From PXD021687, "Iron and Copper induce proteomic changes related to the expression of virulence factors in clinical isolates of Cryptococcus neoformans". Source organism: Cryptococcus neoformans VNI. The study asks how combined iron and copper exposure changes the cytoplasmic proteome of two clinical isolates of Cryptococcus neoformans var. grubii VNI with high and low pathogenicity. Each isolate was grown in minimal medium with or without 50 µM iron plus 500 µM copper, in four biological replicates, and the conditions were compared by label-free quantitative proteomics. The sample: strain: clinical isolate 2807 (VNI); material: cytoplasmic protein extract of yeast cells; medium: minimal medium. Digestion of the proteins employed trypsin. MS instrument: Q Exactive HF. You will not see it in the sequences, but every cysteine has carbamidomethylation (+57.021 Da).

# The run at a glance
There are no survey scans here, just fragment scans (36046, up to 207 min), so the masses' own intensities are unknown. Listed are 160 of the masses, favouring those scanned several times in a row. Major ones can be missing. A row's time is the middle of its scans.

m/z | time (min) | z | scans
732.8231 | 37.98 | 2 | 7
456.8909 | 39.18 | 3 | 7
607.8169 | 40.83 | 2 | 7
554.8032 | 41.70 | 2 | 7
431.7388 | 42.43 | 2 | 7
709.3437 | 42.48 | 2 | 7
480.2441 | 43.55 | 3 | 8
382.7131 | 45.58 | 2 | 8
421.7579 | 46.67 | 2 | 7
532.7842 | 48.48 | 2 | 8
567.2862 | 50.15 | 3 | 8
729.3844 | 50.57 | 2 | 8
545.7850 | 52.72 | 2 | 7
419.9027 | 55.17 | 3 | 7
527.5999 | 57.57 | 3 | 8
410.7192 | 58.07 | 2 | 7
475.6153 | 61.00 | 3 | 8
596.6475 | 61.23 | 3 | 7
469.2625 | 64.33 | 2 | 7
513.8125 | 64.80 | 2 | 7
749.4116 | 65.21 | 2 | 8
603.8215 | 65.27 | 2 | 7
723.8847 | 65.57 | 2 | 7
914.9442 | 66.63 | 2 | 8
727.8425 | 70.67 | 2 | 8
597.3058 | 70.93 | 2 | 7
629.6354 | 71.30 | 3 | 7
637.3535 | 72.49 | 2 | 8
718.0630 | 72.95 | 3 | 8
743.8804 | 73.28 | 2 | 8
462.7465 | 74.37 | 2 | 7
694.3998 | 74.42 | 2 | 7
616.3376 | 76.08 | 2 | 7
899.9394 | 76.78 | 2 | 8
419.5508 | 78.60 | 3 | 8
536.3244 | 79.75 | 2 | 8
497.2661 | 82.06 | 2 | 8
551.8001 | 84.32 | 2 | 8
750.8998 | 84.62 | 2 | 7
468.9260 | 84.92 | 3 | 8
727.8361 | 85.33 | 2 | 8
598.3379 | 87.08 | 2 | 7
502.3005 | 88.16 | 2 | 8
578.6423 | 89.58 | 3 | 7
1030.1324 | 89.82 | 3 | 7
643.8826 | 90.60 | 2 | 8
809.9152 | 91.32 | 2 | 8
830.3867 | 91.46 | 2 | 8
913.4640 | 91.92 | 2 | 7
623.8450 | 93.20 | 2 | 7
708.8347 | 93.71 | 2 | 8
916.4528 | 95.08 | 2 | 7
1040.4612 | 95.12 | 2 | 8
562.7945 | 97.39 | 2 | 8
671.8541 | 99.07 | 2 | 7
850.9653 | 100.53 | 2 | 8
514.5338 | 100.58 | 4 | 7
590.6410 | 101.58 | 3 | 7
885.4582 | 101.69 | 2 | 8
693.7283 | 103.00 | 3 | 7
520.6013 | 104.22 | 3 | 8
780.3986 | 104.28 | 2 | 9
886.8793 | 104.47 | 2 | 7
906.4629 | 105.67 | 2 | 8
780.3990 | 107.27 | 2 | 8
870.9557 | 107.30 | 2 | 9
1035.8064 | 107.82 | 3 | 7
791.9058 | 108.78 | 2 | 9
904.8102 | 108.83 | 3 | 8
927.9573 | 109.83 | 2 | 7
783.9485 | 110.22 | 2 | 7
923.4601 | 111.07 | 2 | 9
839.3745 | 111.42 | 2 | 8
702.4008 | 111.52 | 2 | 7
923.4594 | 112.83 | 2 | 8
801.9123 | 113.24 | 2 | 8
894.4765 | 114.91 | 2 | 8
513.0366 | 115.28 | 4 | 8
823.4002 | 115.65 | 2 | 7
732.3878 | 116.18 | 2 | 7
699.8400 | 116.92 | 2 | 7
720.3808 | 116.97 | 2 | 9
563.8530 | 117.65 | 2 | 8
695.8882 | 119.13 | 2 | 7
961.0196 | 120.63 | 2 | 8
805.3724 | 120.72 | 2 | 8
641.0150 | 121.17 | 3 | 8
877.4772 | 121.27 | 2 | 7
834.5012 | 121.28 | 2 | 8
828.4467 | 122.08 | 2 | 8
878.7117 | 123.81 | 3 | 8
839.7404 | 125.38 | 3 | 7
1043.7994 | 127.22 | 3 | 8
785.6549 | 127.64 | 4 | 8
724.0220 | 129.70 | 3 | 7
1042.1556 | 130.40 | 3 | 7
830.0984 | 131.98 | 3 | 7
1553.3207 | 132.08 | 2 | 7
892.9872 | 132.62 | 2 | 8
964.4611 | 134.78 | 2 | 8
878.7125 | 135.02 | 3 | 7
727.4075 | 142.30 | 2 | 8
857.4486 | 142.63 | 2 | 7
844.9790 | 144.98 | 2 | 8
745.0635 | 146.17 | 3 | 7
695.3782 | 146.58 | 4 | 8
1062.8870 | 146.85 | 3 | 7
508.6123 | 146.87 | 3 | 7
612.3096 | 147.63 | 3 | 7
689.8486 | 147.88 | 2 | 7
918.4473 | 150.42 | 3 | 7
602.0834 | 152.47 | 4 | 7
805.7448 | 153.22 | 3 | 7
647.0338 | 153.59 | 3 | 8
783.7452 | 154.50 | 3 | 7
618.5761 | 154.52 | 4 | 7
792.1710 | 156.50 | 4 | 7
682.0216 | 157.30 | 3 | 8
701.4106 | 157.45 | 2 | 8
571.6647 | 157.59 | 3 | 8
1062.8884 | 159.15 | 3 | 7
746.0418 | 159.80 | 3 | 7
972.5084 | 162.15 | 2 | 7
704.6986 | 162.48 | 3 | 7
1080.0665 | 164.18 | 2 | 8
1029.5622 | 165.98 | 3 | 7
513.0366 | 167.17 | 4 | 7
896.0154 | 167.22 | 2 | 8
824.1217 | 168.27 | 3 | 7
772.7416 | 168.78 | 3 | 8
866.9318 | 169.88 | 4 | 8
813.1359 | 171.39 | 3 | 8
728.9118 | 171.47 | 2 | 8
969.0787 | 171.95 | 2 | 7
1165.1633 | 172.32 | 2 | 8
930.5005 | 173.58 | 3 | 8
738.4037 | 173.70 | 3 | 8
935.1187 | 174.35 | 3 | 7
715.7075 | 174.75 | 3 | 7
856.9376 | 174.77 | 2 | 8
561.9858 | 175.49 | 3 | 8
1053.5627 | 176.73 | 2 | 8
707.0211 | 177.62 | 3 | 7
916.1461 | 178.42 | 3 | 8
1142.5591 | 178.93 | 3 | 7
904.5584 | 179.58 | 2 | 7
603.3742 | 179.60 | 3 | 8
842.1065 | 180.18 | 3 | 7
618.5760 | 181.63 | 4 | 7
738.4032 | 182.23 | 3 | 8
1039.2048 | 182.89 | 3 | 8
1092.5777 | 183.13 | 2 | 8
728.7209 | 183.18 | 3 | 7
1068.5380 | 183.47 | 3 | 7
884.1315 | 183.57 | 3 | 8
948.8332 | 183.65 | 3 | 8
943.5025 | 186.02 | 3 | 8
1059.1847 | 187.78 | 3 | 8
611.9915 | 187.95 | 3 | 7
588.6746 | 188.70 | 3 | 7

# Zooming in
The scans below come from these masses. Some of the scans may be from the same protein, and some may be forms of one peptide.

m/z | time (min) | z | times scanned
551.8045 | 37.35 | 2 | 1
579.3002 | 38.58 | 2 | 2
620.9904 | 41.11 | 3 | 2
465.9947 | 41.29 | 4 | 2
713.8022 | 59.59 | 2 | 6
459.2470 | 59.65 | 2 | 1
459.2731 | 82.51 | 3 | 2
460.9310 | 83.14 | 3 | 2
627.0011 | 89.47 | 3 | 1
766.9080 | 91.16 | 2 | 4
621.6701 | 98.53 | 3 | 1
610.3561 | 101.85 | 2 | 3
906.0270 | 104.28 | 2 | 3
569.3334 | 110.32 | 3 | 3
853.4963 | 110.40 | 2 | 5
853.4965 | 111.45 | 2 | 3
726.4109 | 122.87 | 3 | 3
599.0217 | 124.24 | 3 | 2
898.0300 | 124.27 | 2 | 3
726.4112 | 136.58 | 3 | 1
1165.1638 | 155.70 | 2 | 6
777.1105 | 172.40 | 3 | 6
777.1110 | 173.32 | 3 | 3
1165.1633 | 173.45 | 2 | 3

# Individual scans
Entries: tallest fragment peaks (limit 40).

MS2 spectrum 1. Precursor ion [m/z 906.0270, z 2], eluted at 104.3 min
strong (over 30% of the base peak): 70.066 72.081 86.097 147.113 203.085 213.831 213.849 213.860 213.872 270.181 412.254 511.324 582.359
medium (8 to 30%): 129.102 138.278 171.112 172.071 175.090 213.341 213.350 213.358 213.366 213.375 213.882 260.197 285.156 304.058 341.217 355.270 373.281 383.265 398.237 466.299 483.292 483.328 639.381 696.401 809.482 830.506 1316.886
ID: VAVLGAAGGIGQPM(+15.99)SLLLK [firm]
Protein: Malate dehydrogenase (CNAG_03225, J9VXN5)
Peaks accounted for:
mz,ion
70.066,imm. P
72.081,imm. V
86.097,imm. L/I
129.102,y1-H2O
147.113,y1
171.112,b2
260.197,y2
270.181,b3
285.156,int. GGIG
341.217,int. AVLG
355.270,y3-H2O
373.281,y3
383.265,b4
483.328,a6
511.324,b6
582.359,b7
639.381,b8
696.401,b9
809.482,b10

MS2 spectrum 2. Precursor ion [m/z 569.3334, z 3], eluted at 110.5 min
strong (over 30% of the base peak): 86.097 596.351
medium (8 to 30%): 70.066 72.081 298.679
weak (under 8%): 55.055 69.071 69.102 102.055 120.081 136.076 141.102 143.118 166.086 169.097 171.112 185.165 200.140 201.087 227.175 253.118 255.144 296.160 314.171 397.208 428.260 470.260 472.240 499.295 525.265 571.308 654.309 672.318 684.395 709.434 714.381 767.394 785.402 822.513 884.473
ID: EALTGAEIVIIPAGVPR [firm]
Protein: Malate dehydrogenase (CNAG_03225, J9VXN5)
Peaks accounted for:
mz,ion
70.066,imm. P
72.081,imm. V
86.097,imm. L/I
102.055,a1
141.102,int. PA-CO
169.097,int. PA
201.087,b2
227.175,int. II
255.144,y2-NH3
296.160,b3-H2O
298.679,y6++
314.171,b3
397.208,b4-H2O
428.260,y4
472.240,b5
499.295,y5
525.265,b6-H2O
596.351,y6
654.309,b7-H2O
672.318,b7
709.434,y7
767.394,b8-H2O
785.402,b8
822.513,y8
884.473,b9

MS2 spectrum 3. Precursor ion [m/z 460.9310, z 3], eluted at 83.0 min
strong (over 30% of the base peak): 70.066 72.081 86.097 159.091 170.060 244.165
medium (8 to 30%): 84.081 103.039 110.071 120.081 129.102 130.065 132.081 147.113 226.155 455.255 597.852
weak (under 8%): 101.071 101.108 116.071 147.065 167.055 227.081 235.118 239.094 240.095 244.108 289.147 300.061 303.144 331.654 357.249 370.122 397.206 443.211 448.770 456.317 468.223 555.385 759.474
ID: WGIQHGFVVIPK [firm]
Protein: Aldo-keto reductase (CNAG_07801, J9VRB4)
Peaks accounted for:
mz,ion
70.066,imm. P
72.081,imm. V
84.081,imm. K-NH3
86.097,imm. L/I
101.071,imm. Q
101.108,imm. K
110.071,imm. H
120.081,imm. F
129.102,y1-H2O
147.113,y1
159.091,imm. W
226.155,y2-H2O
244.108,b2
244.165,y2
303.144,b5-NH3++
331.654,b6-NH3++
357.249,y3
448.770,y8++
455.255,parent-NH3+++
456.317,y4
468.223,b4-NH3
555.385,y5
597.852,y11++
759.474,y7

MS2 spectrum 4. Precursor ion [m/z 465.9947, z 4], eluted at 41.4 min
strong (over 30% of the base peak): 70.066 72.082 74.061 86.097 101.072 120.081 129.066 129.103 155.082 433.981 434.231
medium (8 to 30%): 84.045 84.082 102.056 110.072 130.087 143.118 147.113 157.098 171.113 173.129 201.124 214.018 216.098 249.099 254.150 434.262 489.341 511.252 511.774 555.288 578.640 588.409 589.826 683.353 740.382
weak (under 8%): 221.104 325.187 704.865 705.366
ID: GAPGVAADISHVNTHSTVK [good]
Protein: Malate dehydrogenase (CNAG_03225, J9VXN5)
Peaks accounted for:
mz,ion
70.066,imm. P
72.082,imm. V
74.061,y1++
84.082,imm. K-NH3
86.097,imm. L/I
101.072,a2
110.072,imm. H
129.066,b2
129.103,y1-H2O
130.087,y1-NH3
143.118,int. VA-CO
147.113,y1
155.082,int. PG
157.098,int. GV
171.113,int. VA
173.129,int. IS-CO
201.124,int. IS
216.098,int. NT
254.150,int. PGV
325.187,int. APGV
433.981,y17++++
434.231,y17++++ iso1
434.262,y4
511.252,int. PGVAAD
511.774,y9++
555.288,y10++
704.865,y13++
705.366,y13++ iso1
740.382,y14++

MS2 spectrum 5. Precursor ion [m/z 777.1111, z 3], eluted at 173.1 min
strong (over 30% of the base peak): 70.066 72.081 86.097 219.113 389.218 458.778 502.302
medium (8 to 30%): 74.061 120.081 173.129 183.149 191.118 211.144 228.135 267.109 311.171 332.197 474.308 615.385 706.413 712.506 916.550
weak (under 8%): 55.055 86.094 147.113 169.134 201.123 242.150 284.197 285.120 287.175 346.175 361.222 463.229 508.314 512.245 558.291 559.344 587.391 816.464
ID: AFIGIISNPVNSTVPIFAEVLK [firm]
Protein: Malate dehydrogenase (CNAG_03225, J9VXN5)
Peaks accounted for:
mz,ion
70.066,imm. P
72.081,imm. V
74.061,y1++
86.097,imm. L/I
120.081,imm. F
147.113,y1
173.129,int. IS-CO
183.149,int. PI-CO
191.118,a2
201.123,int. IS
211.144,int. PI
219.113,b2
284.197,int. IGI
311.171,int. NPV
332.197,b3
361.222,a4
389.218,b4
458.778,y8++
474.308,a5
502.302,b5
508.314,y9++
558.291,int. PIFAE
559.344,y5
587.391,a6
615.385,b6
706.413,y6
816.464,b8
916.550,y8

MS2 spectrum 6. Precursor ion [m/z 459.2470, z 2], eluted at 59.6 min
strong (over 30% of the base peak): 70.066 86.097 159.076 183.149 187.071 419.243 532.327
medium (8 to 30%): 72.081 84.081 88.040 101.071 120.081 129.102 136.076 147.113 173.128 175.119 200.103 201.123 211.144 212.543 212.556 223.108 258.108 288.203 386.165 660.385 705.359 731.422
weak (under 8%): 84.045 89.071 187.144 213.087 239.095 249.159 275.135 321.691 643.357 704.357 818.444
ID: DAAQIMLR [firm]
Protein: Aldo-keto reductase (CNAG_07801, J9VRB4)
Peaks accounted for:
mz,ion
84.045,imm. Q-NH3
86.097,imm. L/I
88.040,a1
101.071,imm. Q
159.076,a2
175.119,y1
187.071,b2
200.103,int. AQ
258.108,b3
288.203,y2
386.165,b4
419.243,y3
532.327,y4
643.357,y5-NH3
660.385,y5
731.422,y6

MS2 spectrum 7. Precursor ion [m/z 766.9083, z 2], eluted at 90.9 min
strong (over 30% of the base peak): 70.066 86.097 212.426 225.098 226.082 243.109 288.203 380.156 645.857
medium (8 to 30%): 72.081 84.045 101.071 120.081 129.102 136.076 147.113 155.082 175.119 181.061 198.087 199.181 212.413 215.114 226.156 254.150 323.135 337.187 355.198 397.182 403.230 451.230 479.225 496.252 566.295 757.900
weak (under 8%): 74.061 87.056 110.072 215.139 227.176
ID: QNPGVTGLSLYDIR [firm]
Protein: Malate dehydrogenase (CNAG_03225, J9VXN5)
Peaks accounted for:
mz,ion
70.066,imm. P
72.081,imm. V
74.061,imm. T
84.045,imm. Q-NH3
86.097,imm. L/I
87.056,imm. N
101.071,a1
136.076,imm. Y
155.082,int. PG
175.119,y1
215.114,a2
225.098,b2-H2O
226.082,b2-NH3
243.109,b2
254.150,int. PGV
288.203,y2
323.135,b3-NH3
355.198,int. PGVT
380.156,b4-NH3
397.182,b4
403.230,y3
479.225,b5-NH3
496.252,b5
566.295,y4
645.857,y12++
757.900,parent-H2O++

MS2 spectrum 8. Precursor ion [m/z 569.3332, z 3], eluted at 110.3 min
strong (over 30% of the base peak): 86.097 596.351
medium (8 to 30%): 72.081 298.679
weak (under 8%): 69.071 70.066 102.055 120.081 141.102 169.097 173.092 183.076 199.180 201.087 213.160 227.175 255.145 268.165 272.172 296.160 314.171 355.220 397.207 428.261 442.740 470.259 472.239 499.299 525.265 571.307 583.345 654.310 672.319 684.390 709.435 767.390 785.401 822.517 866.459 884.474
The same precursor as scan 2 and at about the same time. Recurring here: scan 2's b8, b9, y4, y5, y6, y6++, y7 and y8.
ID: EALTGAEIVIIPAGVPR [firm]
Protein: Malate dehydrogenase (CNAG_03225, J9VXN5)
Peaks accounted for:
mz,ion
70.066,imm. P
72.081,imm. V
86.097,imm. L/I
102.055,a1
141.102,int. PA-CO
169.097,int. PA
173.092,a2
183.076,b2-H2O
199.180,int. II-CO
201.087,b2
213.160,int. IV
227.175,int. II
255.145,y2-NH3
272.172,y2
296.160,b3-H2O
298.679,y6++
314.171,b3
355.220,y7++
397.207,b4-H2O
428.261,y4
472.239,b5
499.299,y5
525.265,b6-H2O
596.351,y6
654.310,b7-H2O
672.319,b7
709.435,y7
767.390,b8-H2O
785.401,b8
822.517,y8
866.459,b9-H2O
884.474,b9

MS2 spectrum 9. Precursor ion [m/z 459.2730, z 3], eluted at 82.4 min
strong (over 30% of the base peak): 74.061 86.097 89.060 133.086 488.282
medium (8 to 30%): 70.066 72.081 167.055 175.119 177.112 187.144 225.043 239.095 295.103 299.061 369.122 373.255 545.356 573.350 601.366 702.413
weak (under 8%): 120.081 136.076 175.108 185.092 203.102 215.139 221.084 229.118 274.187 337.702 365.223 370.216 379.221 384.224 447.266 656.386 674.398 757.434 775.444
ID: RVFGITTLDVVR [firm]
Protein: Malate dehydrogenase (CNAG_03225, J9VXN5)
Peaks accounted for:
mz,ion
72.081,imm. V
74.061,imm. T
86.097,imm. L/I
120.081,b2-NH3++
175.108,int. TT-CO
175.119,y1
185.092,int. TT-H2O
187.144,int. IT-CO
203.102,int. TT
215.139,int. IT
229.118,int. LD
274.187,y2
337.702,b6++
373.255,y3
379.221,b7-H2O++
488.282,y4
545.356,a5
573.350,b5
601.366,y5
656.386,b6-H2O
674.398,b6
702.413,y6
757.434,b7-H2O
775.444,b7

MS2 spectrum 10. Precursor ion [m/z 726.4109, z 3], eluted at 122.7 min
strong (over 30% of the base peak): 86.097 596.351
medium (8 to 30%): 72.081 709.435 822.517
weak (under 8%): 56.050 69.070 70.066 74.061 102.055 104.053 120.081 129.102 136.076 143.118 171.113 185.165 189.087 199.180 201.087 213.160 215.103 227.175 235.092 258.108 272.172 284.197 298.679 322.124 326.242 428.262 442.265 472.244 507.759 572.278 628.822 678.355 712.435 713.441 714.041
Compared with scan 2, the neutral mass is about 471.23 Da heavier. Shared peaks include scan 2's y4, y6, y6++, y7 and y8.
ID: DDIKEALTGAEIVIIPAGVPR [good]
Protein: Malate dehydrogenase (CNAG_03225, J9VXN5)
Peaks accounted for:
mz,ion
70.066,imm. P
72.081,imm. V
74.061,imm. T
86.097,imm. L/I
102.055,imm. E
185.165,int. IV-CO
199.180,int. II-CO
201.087,int. EA
213.160,int. IV
227.175,int. II
258.108,int. GAE
272.172,y2
298.679,y6++
326.242,int. IVI
428.262,y4
442.265,int. IKEA
472.244,b4
507.759,b10++
572.278,b11++
596.351,y6
628.822,b12++
678.355,b13++
709.435,y7
822.517,y8

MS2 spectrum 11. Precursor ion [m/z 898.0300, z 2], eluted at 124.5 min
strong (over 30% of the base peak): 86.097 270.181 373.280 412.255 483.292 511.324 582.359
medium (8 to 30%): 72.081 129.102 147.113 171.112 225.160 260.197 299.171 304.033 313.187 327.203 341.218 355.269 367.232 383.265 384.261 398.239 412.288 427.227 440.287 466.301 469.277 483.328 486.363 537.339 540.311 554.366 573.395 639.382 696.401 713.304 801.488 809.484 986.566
Against scan 1, this peptide measures about 15.99 Da lighter. Recurring here: that scan's b6, b7, b8, b9, b10, y1, y2 and y3.
ID: VAVLGAAGGIGQPMSLLLK [firm]
Protein: Malate dehydrogenase (CNAG_03225, J9VXN5)
Peaks accounted for:
mz,ion
72.081,imm. V
86.097,imm. L/I
129.102,y1-H2O
147.113,y1
171.112,b2
260.197,y2
270.181,b3
299.171,int. IGQ
313.187,int. LGAA
341.218,int. AVLG
355.269,y3-H2O
373.280,y3
383.265,b4
412.288,a5
440.287,b5
483.328,a6
486.363,y4
511.324,b6
554.366,a7
573.395,y5
582.359,b7
639.382,b8
696.401,b9
801.488,y7
809.484,b10
986.566,y9

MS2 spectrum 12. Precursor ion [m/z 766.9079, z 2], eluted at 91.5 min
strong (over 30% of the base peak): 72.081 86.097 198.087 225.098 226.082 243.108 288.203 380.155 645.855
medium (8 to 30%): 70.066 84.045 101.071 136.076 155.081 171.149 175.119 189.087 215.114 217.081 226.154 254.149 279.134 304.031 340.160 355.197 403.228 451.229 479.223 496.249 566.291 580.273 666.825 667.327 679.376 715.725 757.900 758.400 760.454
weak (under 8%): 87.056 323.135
The same precursor as scan 7. The peaks in common include scan 7's b2, b5, y1, y2, y3, y4 and y12++.
ID: QNPGVTGLSLYDIR [firm]
Protein: Malate dehydrogenase (CNAG_03225, J9VXN5)
Peaks accounted for:
mz,ion
70.066,imm. P
72.081,imm. V
84.045,imm. Q-NH3
86.097,imm. L/I
87.056,imm. N
101.071,a1
136.076,imm. Y
155.081,int. PG
175.119,y1
215.114,a2
225.098,b2-H2O
226.082,b2-NH3
243.108,b2
254.149,int. PGV
288.203,y2
323.135,b3-NH3
340.160,b3
355.197,int. PGVT
380.155,b4-NH3
403.228,y3
479.223,b5-NH3
496.249,b5
566.291,y4
580.273,b6-NH3
645.855,y12++
679.376,y5
757.900,parent-H2O++
758.400,parent-H2O++ iso1

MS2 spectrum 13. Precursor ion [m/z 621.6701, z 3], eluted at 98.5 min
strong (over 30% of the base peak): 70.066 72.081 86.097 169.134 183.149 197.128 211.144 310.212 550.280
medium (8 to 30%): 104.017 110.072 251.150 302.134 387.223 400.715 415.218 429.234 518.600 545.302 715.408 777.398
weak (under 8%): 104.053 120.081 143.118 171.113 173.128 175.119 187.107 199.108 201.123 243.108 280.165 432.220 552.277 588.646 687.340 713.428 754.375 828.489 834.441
ID: VPLPTVNQVDLHPFMR [good]
Protein: Aldo-keto reductase (CNAG_07801, J9VRB4)
Peaks accounted for:
mz,ion
70.066,imm. P
72.081,imm. V
86.097,imm. L/I
104.053,imm. M
110.072,imm. H
120.081,imm. F
169.134,a2
171.113,int. PT-CO
173.128,int. TV-CO
175.119,y1
183.149,int. PL-CO
197.128,b2
199.108,int. PT
201.123,int. TV
211.144,int. PL
243.108,int. NQ
251.150,int. LH
310.212,b3
400.715,y6++
518.600,y13+++
550.280,y4
588.646,y15+++
687.340,y5
777.398,y13++

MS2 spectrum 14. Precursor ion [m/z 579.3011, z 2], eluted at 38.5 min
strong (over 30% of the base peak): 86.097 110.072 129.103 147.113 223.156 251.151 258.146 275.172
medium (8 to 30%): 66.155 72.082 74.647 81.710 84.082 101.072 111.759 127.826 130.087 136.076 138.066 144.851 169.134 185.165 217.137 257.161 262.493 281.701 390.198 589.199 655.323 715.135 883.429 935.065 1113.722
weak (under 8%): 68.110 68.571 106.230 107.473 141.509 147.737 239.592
ID: HIQEFIDQK [firm]
Protein: Aldo-keto reductase (CNAG_07801, J9VRB4)
Peaks accounted for:
mz,ion
84.082,imm. K-NH3
86.097,imm. L/I
101.072,imm. Q
110.072,imm. H
129.103,y1-H2O
130.087,y1-NH3
147.113,y1
223.156,a2
251.151,b2
257.161,y2-H2O
258.146,y2-NH3
275.172,y2
390.198,y3
655.323,b5
883.429,b7

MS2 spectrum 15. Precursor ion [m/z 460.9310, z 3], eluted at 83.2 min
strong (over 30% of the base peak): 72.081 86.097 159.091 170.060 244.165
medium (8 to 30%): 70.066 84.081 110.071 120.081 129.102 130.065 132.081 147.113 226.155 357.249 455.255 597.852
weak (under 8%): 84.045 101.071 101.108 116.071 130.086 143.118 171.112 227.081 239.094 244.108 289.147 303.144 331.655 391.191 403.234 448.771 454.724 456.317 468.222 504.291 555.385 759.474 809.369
The same precursor as scan 3 and at about the same time. Shared peaks include scan 3's y1, y2, y3, y4, y5, y7, y8++ and y11++.
ID: WGIQHGFVVIPK [firm]
Protein: Aldo-keto reductase (CNAG_07801, J9VRB4)
Peaks accounted for:
mz,ion
70.066,imm. P
72.081,imm. V
84.045,imm. Q-NH3
84.081,imm. K-NH3
86.097,imm. L/I
101.071,imm. Q
101.108,imm. K
110.071,imm. H
120.081,imm. F
129.102,y1-H2O
130.086,y1-NH3
143.118,int. GI-CO
147.113,y1
159.091,imm. W
171.112,int. GI
226.155,y2-H2O
244.108,b2
244.165,y2
303.144,b5-NH3++
331.655,b6-NH3++
357.249,y3
403.234,int. GFVV
448.771,y8++
454.724,b8-NH3++
455.255,parent-NH3+++
456.317,y4
468.222,b4-NH3
504.291,y9-NH3++
555.385,y5
597.852,y11++
759.474,y7
809.369,b7-NH3

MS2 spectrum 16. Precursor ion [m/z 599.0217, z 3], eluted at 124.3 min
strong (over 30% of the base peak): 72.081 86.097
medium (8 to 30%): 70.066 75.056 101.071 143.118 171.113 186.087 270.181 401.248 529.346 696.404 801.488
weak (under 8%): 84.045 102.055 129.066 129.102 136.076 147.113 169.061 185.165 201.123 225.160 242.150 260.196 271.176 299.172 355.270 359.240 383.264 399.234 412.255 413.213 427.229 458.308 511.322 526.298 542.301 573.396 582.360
The same neutral mass as scan 11, at another charge and at about the same time. The peaks in common include scan 11's b4, b6, b7, b9, y1, y2, y5 and y7.
ID: VAVLGAAGGIGQPMSLLLK [firm]
Protein: Malate dehydrogenase (CNAG_03225, J9VXN5)
Peaks accounted for:
mz,ion
70.066,imm. P
72.081,imm. V
84.045,imm. Q-NH3
86.097,imm. L/I
101.071,imm. Q
129.066,int. GA
129.102,y1-H2O
143.118,a2
147.113,y1
171.113,b2
186.087,int. GQ
201.123,int. SL
242.150,int. LGA
260.196,y2
270.181,b3
299.172,int. IGQ
355.270,y3-H2O
383.264,b4
401.248,y7++
511.322,b6
542.301,int. PMSLL
573.396,y5
582.360,b7
696.404,b9
801.488,y7

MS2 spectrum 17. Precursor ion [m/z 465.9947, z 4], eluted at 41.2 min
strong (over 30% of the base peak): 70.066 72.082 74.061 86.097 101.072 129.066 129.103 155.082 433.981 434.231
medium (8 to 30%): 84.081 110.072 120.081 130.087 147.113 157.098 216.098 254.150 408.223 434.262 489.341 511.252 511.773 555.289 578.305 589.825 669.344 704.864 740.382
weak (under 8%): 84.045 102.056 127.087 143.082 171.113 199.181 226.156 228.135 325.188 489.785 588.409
Same precursor as scan 4 and at about the same time. Recurring here: scan 4's y1, y1++, y4, y9++, y10++, y13++, y14++ and y17++++.
ID: GAPGVAADISHVNTHSTVK [firm]
Protein: Malate dehydrogenase (CNAG_03225, J9VXN5)
Peaks accounted for:
mz,ion
70.066,imm. P
72.082,imm. V
74.061,y1++
84.081,imm. K-NH3
86.097,imm. L/I
101.072,a2
110.072,imm. H
127.087,int. PG-CO
129.066,b2
129.103,y1-H2O
130.087,y1-NH3
143.082,int. AA
147.113,y1
155.082,int. PG
157.098,int. GV
171.113,int. VA
216.098,int. NT
228.135,int. GVA
254.150,int. PGV
325.188,int. APGV
408.223,y11+++
433.981,y17++++
434.231,y17++++ iso1
434.262,y4
511.252,int. PGVAAD
511.773,y9++
555.289,y10++
578.305,y17+++
669.344,y12++
704.864,y13++
740.382,y14++

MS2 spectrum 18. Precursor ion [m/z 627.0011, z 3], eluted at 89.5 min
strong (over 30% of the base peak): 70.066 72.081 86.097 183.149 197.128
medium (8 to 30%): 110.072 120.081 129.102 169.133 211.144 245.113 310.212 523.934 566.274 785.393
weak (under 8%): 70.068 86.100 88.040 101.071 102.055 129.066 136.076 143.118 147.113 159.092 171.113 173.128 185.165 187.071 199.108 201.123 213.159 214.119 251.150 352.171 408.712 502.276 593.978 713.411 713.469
Relative to scan 13, this peptide measures about 15.99 Da heavier. Shared peaks include scan 13's b2 and b3. Moved by the same mass, divided by the ion's charge: that scan's y4 to 566.274, y6++ to 408.712, y13++ to 785.393, y13+++ to 523.934, y15+++ to 593.978.
ID: VPLPTVNQVDLHPFM(+15.99)R [good]
Protein: Aldo-keto reductase (CNAG_07801, J9VRB4)
Peaks accounted for:
mz,ion
70.066,imm. P
72.081,imm. V
86.097,imm. L/I
88.040,imm. D
101.071,imm. Q
110.072,imm. H
120.081,imm. F
169.133,a2
171.113,int. PT-CO
173.128,int. TV-CO
183.149,int. PL-CO
197.128,b2
199.108,int. PT
201.123,int. TV
211.144,int. PL
214.119,int. VN
251.150,int. LH
310.212,b3
352.171,y5++
408.712,y6++
502.276,y4-CH4SO
523.934,y13+++
566.274,y4
593.978,y15+++
785.393,y13++

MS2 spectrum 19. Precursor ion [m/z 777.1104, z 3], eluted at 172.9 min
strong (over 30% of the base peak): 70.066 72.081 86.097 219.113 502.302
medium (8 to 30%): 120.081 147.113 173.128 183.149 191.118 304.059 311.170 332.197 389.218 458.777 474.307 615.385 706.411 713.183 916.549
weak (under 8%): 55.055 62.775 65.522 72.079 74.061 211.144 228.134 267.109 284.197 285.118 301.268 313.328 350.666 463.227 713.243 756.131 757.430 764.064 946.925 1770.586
Same precursor as scan 5 and at about the same time. The peaks in common include that scan's b4, b5, b6, y1, y1++, y6, y8 and y8++.
ID: AFIGIISNPVNSTVPIFAEVLK [good]
Protein: Malate dehydrogenase (CNAG_03225, J9VXN5)
Peaks accounted for:
mz,ion
70.066,imm. P
72.081,imm. V
74.061,y1++
86.097,imm. L/I
120.081,imm. F
147.113,y1
183.149,int. PI-CO
191.118,a2
211.144,int. PI
219.113,b2
284.197,int. IGI
311.170,int. NPV
332.197,b3
389.218,b4
458.777,y8++
474.307,a5
502.302,b5
615.385,b6
706.411,y6
757.430,y14++
916.549,y8

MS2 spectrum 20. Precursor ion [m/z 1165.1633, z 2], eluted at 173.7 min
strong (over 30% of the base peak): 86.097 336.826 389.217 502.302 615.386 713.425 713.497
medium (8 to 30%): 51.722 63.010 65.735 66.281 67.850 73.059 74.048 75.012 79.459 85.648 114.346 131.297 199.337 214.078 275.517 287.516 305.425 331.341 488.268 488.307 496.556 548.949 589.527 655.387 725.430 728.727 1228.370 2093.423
Same neutral mass as scan 5, at another charge. The peaks in common include scan 5's b4, b5 and b6.
ID: AFIGIISNPVNSTVPIFAEVLK [tentative]
Protein: Malate dehydrogenase (CNAG_03225, J9VXN5), if the peptide is right
Peaks accounted for:
mz,ion
86.097,imm. L/I
389.217,b4
488.307,y4
502.302,b5
615.386,b6

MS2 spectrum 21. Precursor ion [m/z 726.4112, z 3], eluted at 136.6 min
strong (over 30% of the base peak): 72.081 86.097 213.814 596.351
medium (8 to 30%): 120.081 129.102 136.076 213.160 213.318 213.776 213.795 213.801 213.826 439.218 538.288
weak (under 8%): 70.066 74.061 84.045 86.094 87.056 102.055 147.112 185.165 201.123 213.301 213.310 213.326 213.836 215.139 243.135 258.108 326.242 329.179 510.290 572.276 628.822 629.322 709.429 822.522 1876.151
Same precursor as scan 10, but 14 min later. Recurring here: that scan's b11++, b12++, y6, y7 and y8.
ID: DDIKEALTGAEIVIIPAGVPR [good]
Protein: Malate dehydrogenase (CNAG_03225, J9VXN5)
Peaks accounted for:
mz,ion
70.066,imm. P
72.081,imm. V
74.061,imm. T
84.045,imm. E-H2O
86.097,imm. L/I
102.055,imm. E
185.165,int. IV-CO
213.160,int. IV
215.139,int. LT
243.135,int. EI
258.108,int. GAE
326.242,int. IVI
329.179,int. KEA
572.276,b11++
596.351,y6
628.822,b12++
629.322,b12++ iso1
709.429,y7
822.522,y8

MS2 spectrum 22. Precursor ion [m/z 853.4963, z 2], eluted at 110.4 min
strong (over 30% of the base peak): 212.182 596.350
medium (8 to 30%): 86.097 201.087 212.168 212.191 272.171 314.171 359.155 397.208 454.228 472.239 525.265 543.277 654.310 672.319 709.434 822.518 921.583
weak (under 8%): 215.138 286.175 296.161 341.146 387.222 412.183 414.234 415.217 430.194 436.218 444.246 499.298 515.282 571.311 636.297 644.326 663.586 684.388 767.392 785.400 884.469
Same neutral mass as scan 8, in a different charge state and at about the same time. Shared peaks include that scan's b7, b8, b9, y2, y5, y6, y7 and y8.
ID: EALTGAEIVIIPAGVPR [firm]
Protein: Malate dehydrogenase (CNAG_03225, J9VXN5)
Peaks accounted for:
mz,ion
86.097,imm. L/I
201.087,b2
215.138,int. LT
272.171,y2
286.175,a3
296.161,b3-H2O
314.171,b3
359.155,int. TGAE
387.222,a4
397.208,b4-H2O
415.217,b4
444.246,a5
454.228,b5-H2O
472.239,b5
499.298,y5
515.282,a6
525.265,b6-H2O
543.277,b6
596.350,y6
644.326,a7
654.310,b7-H2O
672.319,b7
709.434,y7
767.392,b8-H2O
785.400,b8
822.518,y8
884.469,b9
921.583,y9

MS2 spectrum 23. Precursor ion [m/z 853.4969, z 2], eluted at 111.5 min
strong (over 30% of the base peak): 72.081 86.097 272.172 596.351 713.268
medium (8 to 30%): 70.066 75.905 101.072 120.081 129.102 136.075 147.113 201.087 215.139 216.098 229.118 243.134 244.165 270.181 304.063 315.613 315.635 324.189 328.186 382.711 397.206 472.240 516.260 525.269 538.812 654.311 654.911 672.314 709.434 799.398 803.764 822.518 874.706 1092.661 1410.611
The same neutral mass as scan 2, in a different charge state. Shared peaks include that scan's b2, b5, b7, y6, y7 and y8.
ID: EALTGAEIVIIPAGVPR [good]
Protein: Malate dehydrogenase (CNAG_03225, J9VXN5)
Peaks accounted for:
mz,ion
70.066,imm. P
72.081,imm. V
86.097,imm. L/I
201.087,b2
215.139,int. LT
243.134,int. EI
272.172,y2
397.206,b4-H2O
472.240,b5
525.269,b6-H2O
596.351,y6
654.311,b7-H2O
672.314,b7
709.434,y7
822.518,y8

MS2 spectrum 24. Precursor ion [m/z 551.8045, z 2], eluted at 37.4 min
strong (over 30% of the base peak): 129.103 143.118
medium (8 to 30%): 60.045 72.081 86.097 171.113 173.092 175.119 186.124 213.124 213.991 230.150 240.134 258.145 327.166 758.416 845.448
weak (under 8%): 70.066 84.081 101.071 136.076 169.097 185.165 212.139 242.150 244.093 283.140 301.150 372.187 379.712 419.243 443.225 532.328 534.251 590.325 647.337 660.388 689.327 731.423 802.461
Against scan 6, this peptide measures about 185.11 Da heavier. Recurring here: scan 6's y1, y3, y4, y5 and y6. Shifted by that mass: that scan's b2 to 372.187 (b4 here), b3 to 443.225 (b5 here).
ID: GKDAAQIMLR [firm]
Protein: Aldo-keto reductase (CNAG_07801, J9VRB4)
Peaks accounted for:
mz,ion
84.081,imm. K-NH3
86.097,imm. L/I
101.071,imm. Q
169.097,b2-NH3
175.119,y1
186.124,b2
283.140,b3-H2O
301.150,b3
372.187,b4
419.243,y3
443.225,b5
532.328,y4
660.388,y5
731.423,y6
802.461,y7

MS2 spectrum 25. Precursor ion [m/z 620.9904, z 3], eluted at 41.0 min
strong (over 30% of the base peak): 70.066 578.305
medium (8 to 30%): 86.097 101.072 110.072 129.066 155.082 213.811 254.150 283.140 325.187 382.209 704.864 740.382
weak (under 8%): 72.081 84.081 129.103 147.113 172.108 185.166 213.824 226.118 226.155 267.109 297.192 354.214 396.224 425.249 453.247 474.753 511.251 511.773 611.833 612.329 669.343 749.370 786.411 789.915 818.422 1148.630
The same neutral mass as scan 4, in a different charge state and at about the same time. The peaks in common include scan 4's b2, y1, y9++, y13++ and y14++.
ID: GAPGVAADISHVNTHSTVK [firm]
Protein: Malate dehydrogenase (CNAG_03225, J9VXN5)
Peaks accounted for:
mz,ion
70.066,imm. P
72.081,imm. V
84.081,imm. K-NH3
86.097,imm. L/I
101.072,a2
110.072,imm. H
129.066,b2
129.103,y1-H2O
147.113,y1
155.082,int. PG
226.118,b3
254.150,int. PGV
283.140,b4
325.187,int. APGV
354.214,a5
382.209,b5
396.224,int. PGVAA
425.249,a6
453.247,b6
511.251,int. PGVAAD
511.773,y9++
578.305,y17+++
611.833,y11++
669.343,y12++
704.864,y13++
740.382,y14++
786.411,y7
789.915,y15++
818.422,y16++

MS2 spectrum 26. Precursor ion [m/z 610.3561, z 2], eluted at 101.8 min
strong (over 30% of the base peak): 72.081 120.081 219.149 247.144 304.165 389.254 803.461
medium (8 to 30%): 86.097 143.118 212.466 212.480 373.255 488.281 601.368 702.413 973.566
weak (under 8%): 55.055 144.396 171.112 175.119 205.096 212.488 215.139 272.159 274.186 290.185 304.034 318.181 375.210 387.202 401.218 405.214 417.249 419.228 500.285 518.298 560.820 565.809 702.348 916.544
Against scan 9, this peptide measures about 156.10 Da lighter. Shared peaks include that scan's y1, y2, y3, y4, y5 and y6. Shifted by that mass: scan 9's b5 to 417.249 (b4 here), b6 to 518.298 (b5 here).
ID: VFGITTLDVVR [firm]
Protein: Malate dehydrogenase (CNAG_03225, J9VXN5)
Peaks accounted for:
mz,ion
72.081,imm. V
86.097,imm. L/I
120.081,imm. F
143.118,int. GI-CO
171.112,int. GI
175.119,y1
205.096,int. FG
215.139,int. IT
219.149,a2
247.144,b2
272.159,int. GIT
274.186,y2
304.165,b3
318.181,int. FGI
373.255,y3
389.254,a4
417.249,b4
419.228,int. FGIT
488.281,y4
500.285,b5-H2O
518.298,b5
560.820,y10++
601.368,y5
702.413,y6
803.461,y7
916.544,y8
973.566,y9

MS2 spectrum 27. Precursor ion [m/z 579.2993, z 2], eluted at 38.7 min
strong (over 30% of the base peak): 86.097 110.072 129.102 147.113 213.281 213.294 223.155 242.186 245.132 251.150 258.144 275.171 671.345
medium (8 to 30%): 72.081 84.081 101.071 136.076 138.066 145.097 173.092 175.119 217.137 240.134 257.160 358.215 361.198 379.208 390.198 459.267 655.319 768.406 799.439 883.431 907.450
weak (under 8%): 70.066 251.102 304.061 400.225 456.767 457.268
The same precursor as scan 14 and at about the same time. Shared peaks include scan 14's b2, b5, b7, y1, y2 and y3.
ID: HIQEFIDQK [firm]
Protein: Aldo-keto reductase (CNAG_07801, J9VRB4)
Peaks accounted for:
mz,ion
84.081,imm. K-NH3
86.097,imm. L/I
101.071,imm. Q
110.072,imm. H
129.102,y1-H2O
147.113,y1
223.155,a2
251.150,b2
257.160,y2-H2O
258.144,y2-NH3
275.171,y2
361.198,b3-H2O
379.208,b3
390.198,y3
655.319,b5
768.406,b6
883.431,b7
907.450,y7

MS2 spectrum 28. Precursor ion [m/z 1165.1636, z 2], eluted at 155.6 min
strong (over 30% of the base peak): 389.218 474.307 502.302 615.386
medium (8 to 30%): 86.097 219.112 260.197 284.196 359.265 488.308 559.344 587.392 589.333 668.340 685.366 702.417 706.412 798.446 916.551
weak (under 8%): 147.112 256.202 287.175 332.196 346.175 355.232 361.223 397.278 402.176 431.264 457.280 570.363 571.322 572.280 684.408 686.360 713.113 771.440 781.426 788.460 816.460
The same neutral mass as scan 5, in a different charge state, but 18 min earlier. Shared peaks include scan 5's b4, b5, b6, b8, y1, y5, y6 and y8.
ID: AFIGIISNPVNSTVPIFAEVLK [firm]
Protein: Malate dehydrogenase (CNAG_03225, J9VXN5)
Peaks accounted for:
mz,ion
86.097,imm. L/I
147.112,y1
219.112,b2
260.197,y2
284.196,int. IGI
332.196,b3
359.265,y3
361.223,a4
389.218,b4
397.278,int. IGII
431.264,int. FIGI
457.280,int. VPIF
474.307,a5
488.308,y4
502.302,b5
559.344,y5
587.392,a6
615.386,b6
684.408,b7-H2O
702.417,b7
706.412,y6
788.460,a8
798.446,b8-H2O
816.460,b8
916.551,y8

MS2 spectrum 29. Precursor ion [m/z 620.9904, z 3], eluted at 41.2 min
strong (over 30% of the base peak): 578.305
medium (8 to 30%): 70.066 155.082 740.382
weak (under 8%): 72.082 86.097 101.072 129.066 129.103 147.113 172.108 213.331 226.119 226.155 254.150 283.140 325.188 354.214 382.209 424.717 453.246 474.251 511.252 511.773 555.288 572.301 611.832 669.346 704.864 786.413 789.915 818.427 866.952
The same precursor as scan 25 and at about the same time. The peaks in common include scan 25's y9++, y11++, y12++, y13++, y14++, y15++, y16++ and y17+++.
ID: GAPGVAADISHVNTHSTVK [firm]
Protein: Malate dehydrogenase (CNAG_03225, J9VXN5)
Peaks accounted for:
mz,ion
70.066,imm. P
72.082,imm. V
86.097,imm. L/I
101.072,a2
129.066,b2
129.103,y1-H2O
147.113,y1
226.119,b3
254.150,int. PGV
283.140,b4
325.188,int. APGV
354.214,a5
382.209,b5
453.246,b6
511.252,int. PGVAAD
511.773,y9++
555.288,y10++
578.305,y17+++
611.832,y11++
669.346,y12++
704.864,y13++
740.382,y14++
786.413,y7
789.915,y15++
818.427,y16++
866.952,y17++

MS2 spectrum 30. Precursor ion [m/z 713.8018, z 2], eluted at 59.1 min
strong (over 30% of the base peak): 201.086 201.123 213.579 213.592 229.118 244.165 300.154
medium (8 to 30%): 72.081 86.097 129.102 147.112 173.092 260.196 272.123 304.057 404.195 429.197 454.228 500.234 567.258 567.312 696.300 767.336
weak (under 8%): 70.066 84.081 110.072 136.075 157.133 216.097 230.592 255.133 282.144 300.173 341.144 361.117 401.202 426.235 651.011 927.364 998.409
ID: DLAEACAEYCPK [firm]
Protein: Malate dehydrogenase (CNAG_03225, J9VXN5)
Peaks accounted for:
mz,ion
70.066,imm. P
84.081,imm. K-NH3
86.097,imm. L/I
129.102,y1-H2O
136.075,imm. Y
147.112,y1
173.092,int. AE-CO
201.086,int. AE
201.123,a2
229.118,b2
244.165,y2
272.123,int. AEA
282.144,b3-H2O
300.154,b3
361.117,int. EAC
401.202,a4
404.195,y3
429.197,b4
500.234,b5
567.258,y4
696.300,y5
767.336,y6
927.364,y7
998.409,y8

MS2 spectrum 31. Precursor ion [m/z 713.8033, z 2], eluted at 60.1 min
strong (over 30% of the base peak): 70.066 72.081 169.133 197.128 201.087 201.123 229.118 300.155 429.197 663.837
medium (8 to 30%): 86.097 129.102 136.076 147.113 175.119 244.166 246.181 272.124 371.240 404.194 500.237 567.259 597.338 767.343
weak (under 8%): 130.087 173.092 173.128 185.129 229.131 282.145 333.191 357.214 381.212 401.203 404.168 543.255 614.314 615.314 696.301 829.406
The same precursor as scan 30. Shared peaks include that scan's b4, b5, y1, y2, y3, y4, y5 and y6.
ID: DLAEACAEYCPK [firm]
Protein: Malate dehydrogenase (CNAG_03225, J9VXN5)
Peaks accounted for:
mz,ion
70.066,imm. P
86.097,imm. L/I
129.102,y1-H2O
130.087,y1-NH3
136.076,imm. Y
147.113,y1
173.092,int. AE-CO
185.129,int. LA
201.087,int. AE
201.123,a2
229.118,b2
244.166,y2
272.124,int. AEA
282.145,b3-H2O
300.155,b3
401.203,a4
404.194,y3
429.197,b4
500.237,b5
567.259,y4
696.301,y5
767.343,y6

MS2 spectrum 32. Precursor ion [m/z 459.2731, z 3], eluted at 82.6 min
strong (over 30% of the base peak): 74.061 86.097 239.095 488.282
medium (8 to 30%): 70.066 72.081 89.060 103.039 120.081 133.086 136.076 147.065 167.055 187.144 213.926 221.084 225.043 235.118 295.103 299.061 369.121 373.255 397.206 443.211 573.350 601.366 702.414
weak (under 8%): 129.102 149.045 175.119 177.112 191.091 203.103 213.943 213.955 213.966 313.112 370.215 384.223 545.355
The same precursor as scan 9 and at about the same time. Recurring here: scan 9's b5, y1, y3, y4, y5 and y6.
ID: RVFGITTLDVVR [firm]
Protein: Malate dehydrogenase (CNAG_03225, J9VXN5)
Peaks accounted for:
mz,ion
72.081,imm. V
74.061,imm. T
86.097,imm. L/I
120.081,b2-NH3++
175.119,y1
373.255,y3
488.282,y4
545.355,a5
573.350,b5
601.366,y5
702.414,y6

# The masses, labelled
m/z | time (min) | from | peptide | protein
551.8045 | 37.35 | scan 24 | GKDAAQIMLR | Aldo-keto reductase (J9VRB4)
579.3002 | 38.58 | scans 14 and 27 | HIQEFIDQK | Aldo-keto reductase (J9VRB4)
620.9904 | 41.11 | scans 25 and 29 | GAPGVAADISHVNTHSTVK | Malate dehydrogenase (J9VXN5)
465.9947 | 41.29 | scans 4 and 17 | GAPGVAADISHVNTHSTVK | Malate dehydrogenase (J9VXN5)
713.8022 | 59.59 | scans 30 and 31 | DLAEACAEYCPK | Malate dehydrogenase (J9VXN5)
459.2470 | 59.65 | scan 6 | DAAQIMLR | Aldo-keto reductase (J9VRB4)
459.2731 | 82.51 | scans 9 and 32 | RVFGITTLDVVR | Malate dehydrogenase (J9VXN5)
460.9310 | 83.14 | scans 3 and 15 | WGIQHGFVVIPK | Aldo-keto reductase (J9VRB4)
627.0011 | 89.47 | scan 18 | VPLPTVNQVDLHPFM(+15.99)R | Aldo-keto reductase (J9VRB4)
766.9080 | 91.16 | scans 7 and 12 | QNPGVTGLSLYDIR | Malate dehydrogenase (J9VXN5)
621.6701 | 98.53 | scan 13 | VPLPTVNQVDLHPFMR | Aldo-keto reductase (J9VRB4)
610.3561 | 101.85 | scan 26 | VFGITTLDVVR | Malate dehydrogenase (J9VXN5)
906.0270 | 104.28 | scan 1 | VAVLGAAGGIGQPM(+15.99)SLLLK | Malate dehydrogenase (J9VXN5)
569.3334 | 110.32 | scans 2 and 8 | EALTGAEIVIIPAGVPR | Malate dehydrogenase (J9VXN5)
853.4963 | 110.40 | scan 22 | EALTGAEIVIIPAGVPR | Malate dehydrogenase (J9VXN5)
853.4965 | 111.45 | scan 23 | EALTGAEIVIIPAGVPR | Malate dehydrogenase (J9VXN5)
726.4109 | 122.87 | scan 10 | DDIKEALTGAEIVIIPAGVPR | Malate dehydrogenase (J9VXN5)
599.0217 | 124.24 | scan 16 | VAVLGAAGGIGQPMSLLLK | Malate dehydrogenase (J9VXN5)
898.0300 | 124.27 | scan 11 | VAVLGAAGGIGQPMSLLLK | Malate dehydrogenase (J9VXN5)
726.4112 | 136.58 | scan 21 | DDIKEALTGAEIVIIPAGVPR | Malate dehydrogenase (J9VXN5)
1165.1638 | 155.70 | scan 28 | AFIGIISNPVNSTVPIFAEVLK | Malate dehydrogenase (J9VXN5)
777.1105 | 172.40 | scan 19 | AFIGIISNPVNSTVPIFAEVLK | Malate dehydrogenase (J9VXN5)
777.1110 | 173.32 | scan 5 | AFIGIISNPVNSTVPIFAEVLK | Malate dehydrogenase (J9VXN5)
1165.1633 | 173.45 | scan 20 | AFIGIISNPVNSTVPIFAEVLK (uncertain) | Malate dehydrogenase (J9VXN5), if the peptide is right

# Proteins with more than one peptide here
- Scans 1, 2, 4, 5, 7, 8, 9, 10, 11, 12, 16, 17, 19, 21, 22, 23, 25, 26, 28, 29, 30, 31 and 32: 9 peptides of Malate dehydrogenase (CNAG_03225, J9VXN5). These scans cover residues 27-78, 83-103, 122-155 and 164-175 of its 338 residues. Scan 20 may belong here too.
- Scans 3, 6, 13, 14, 15, 18, 24 and 27: 5 peptides of Aldo-keto reductase (CNAG_07801, J9VRB4). These scans cover residues 175-199 and 239-260 of its 303 residues.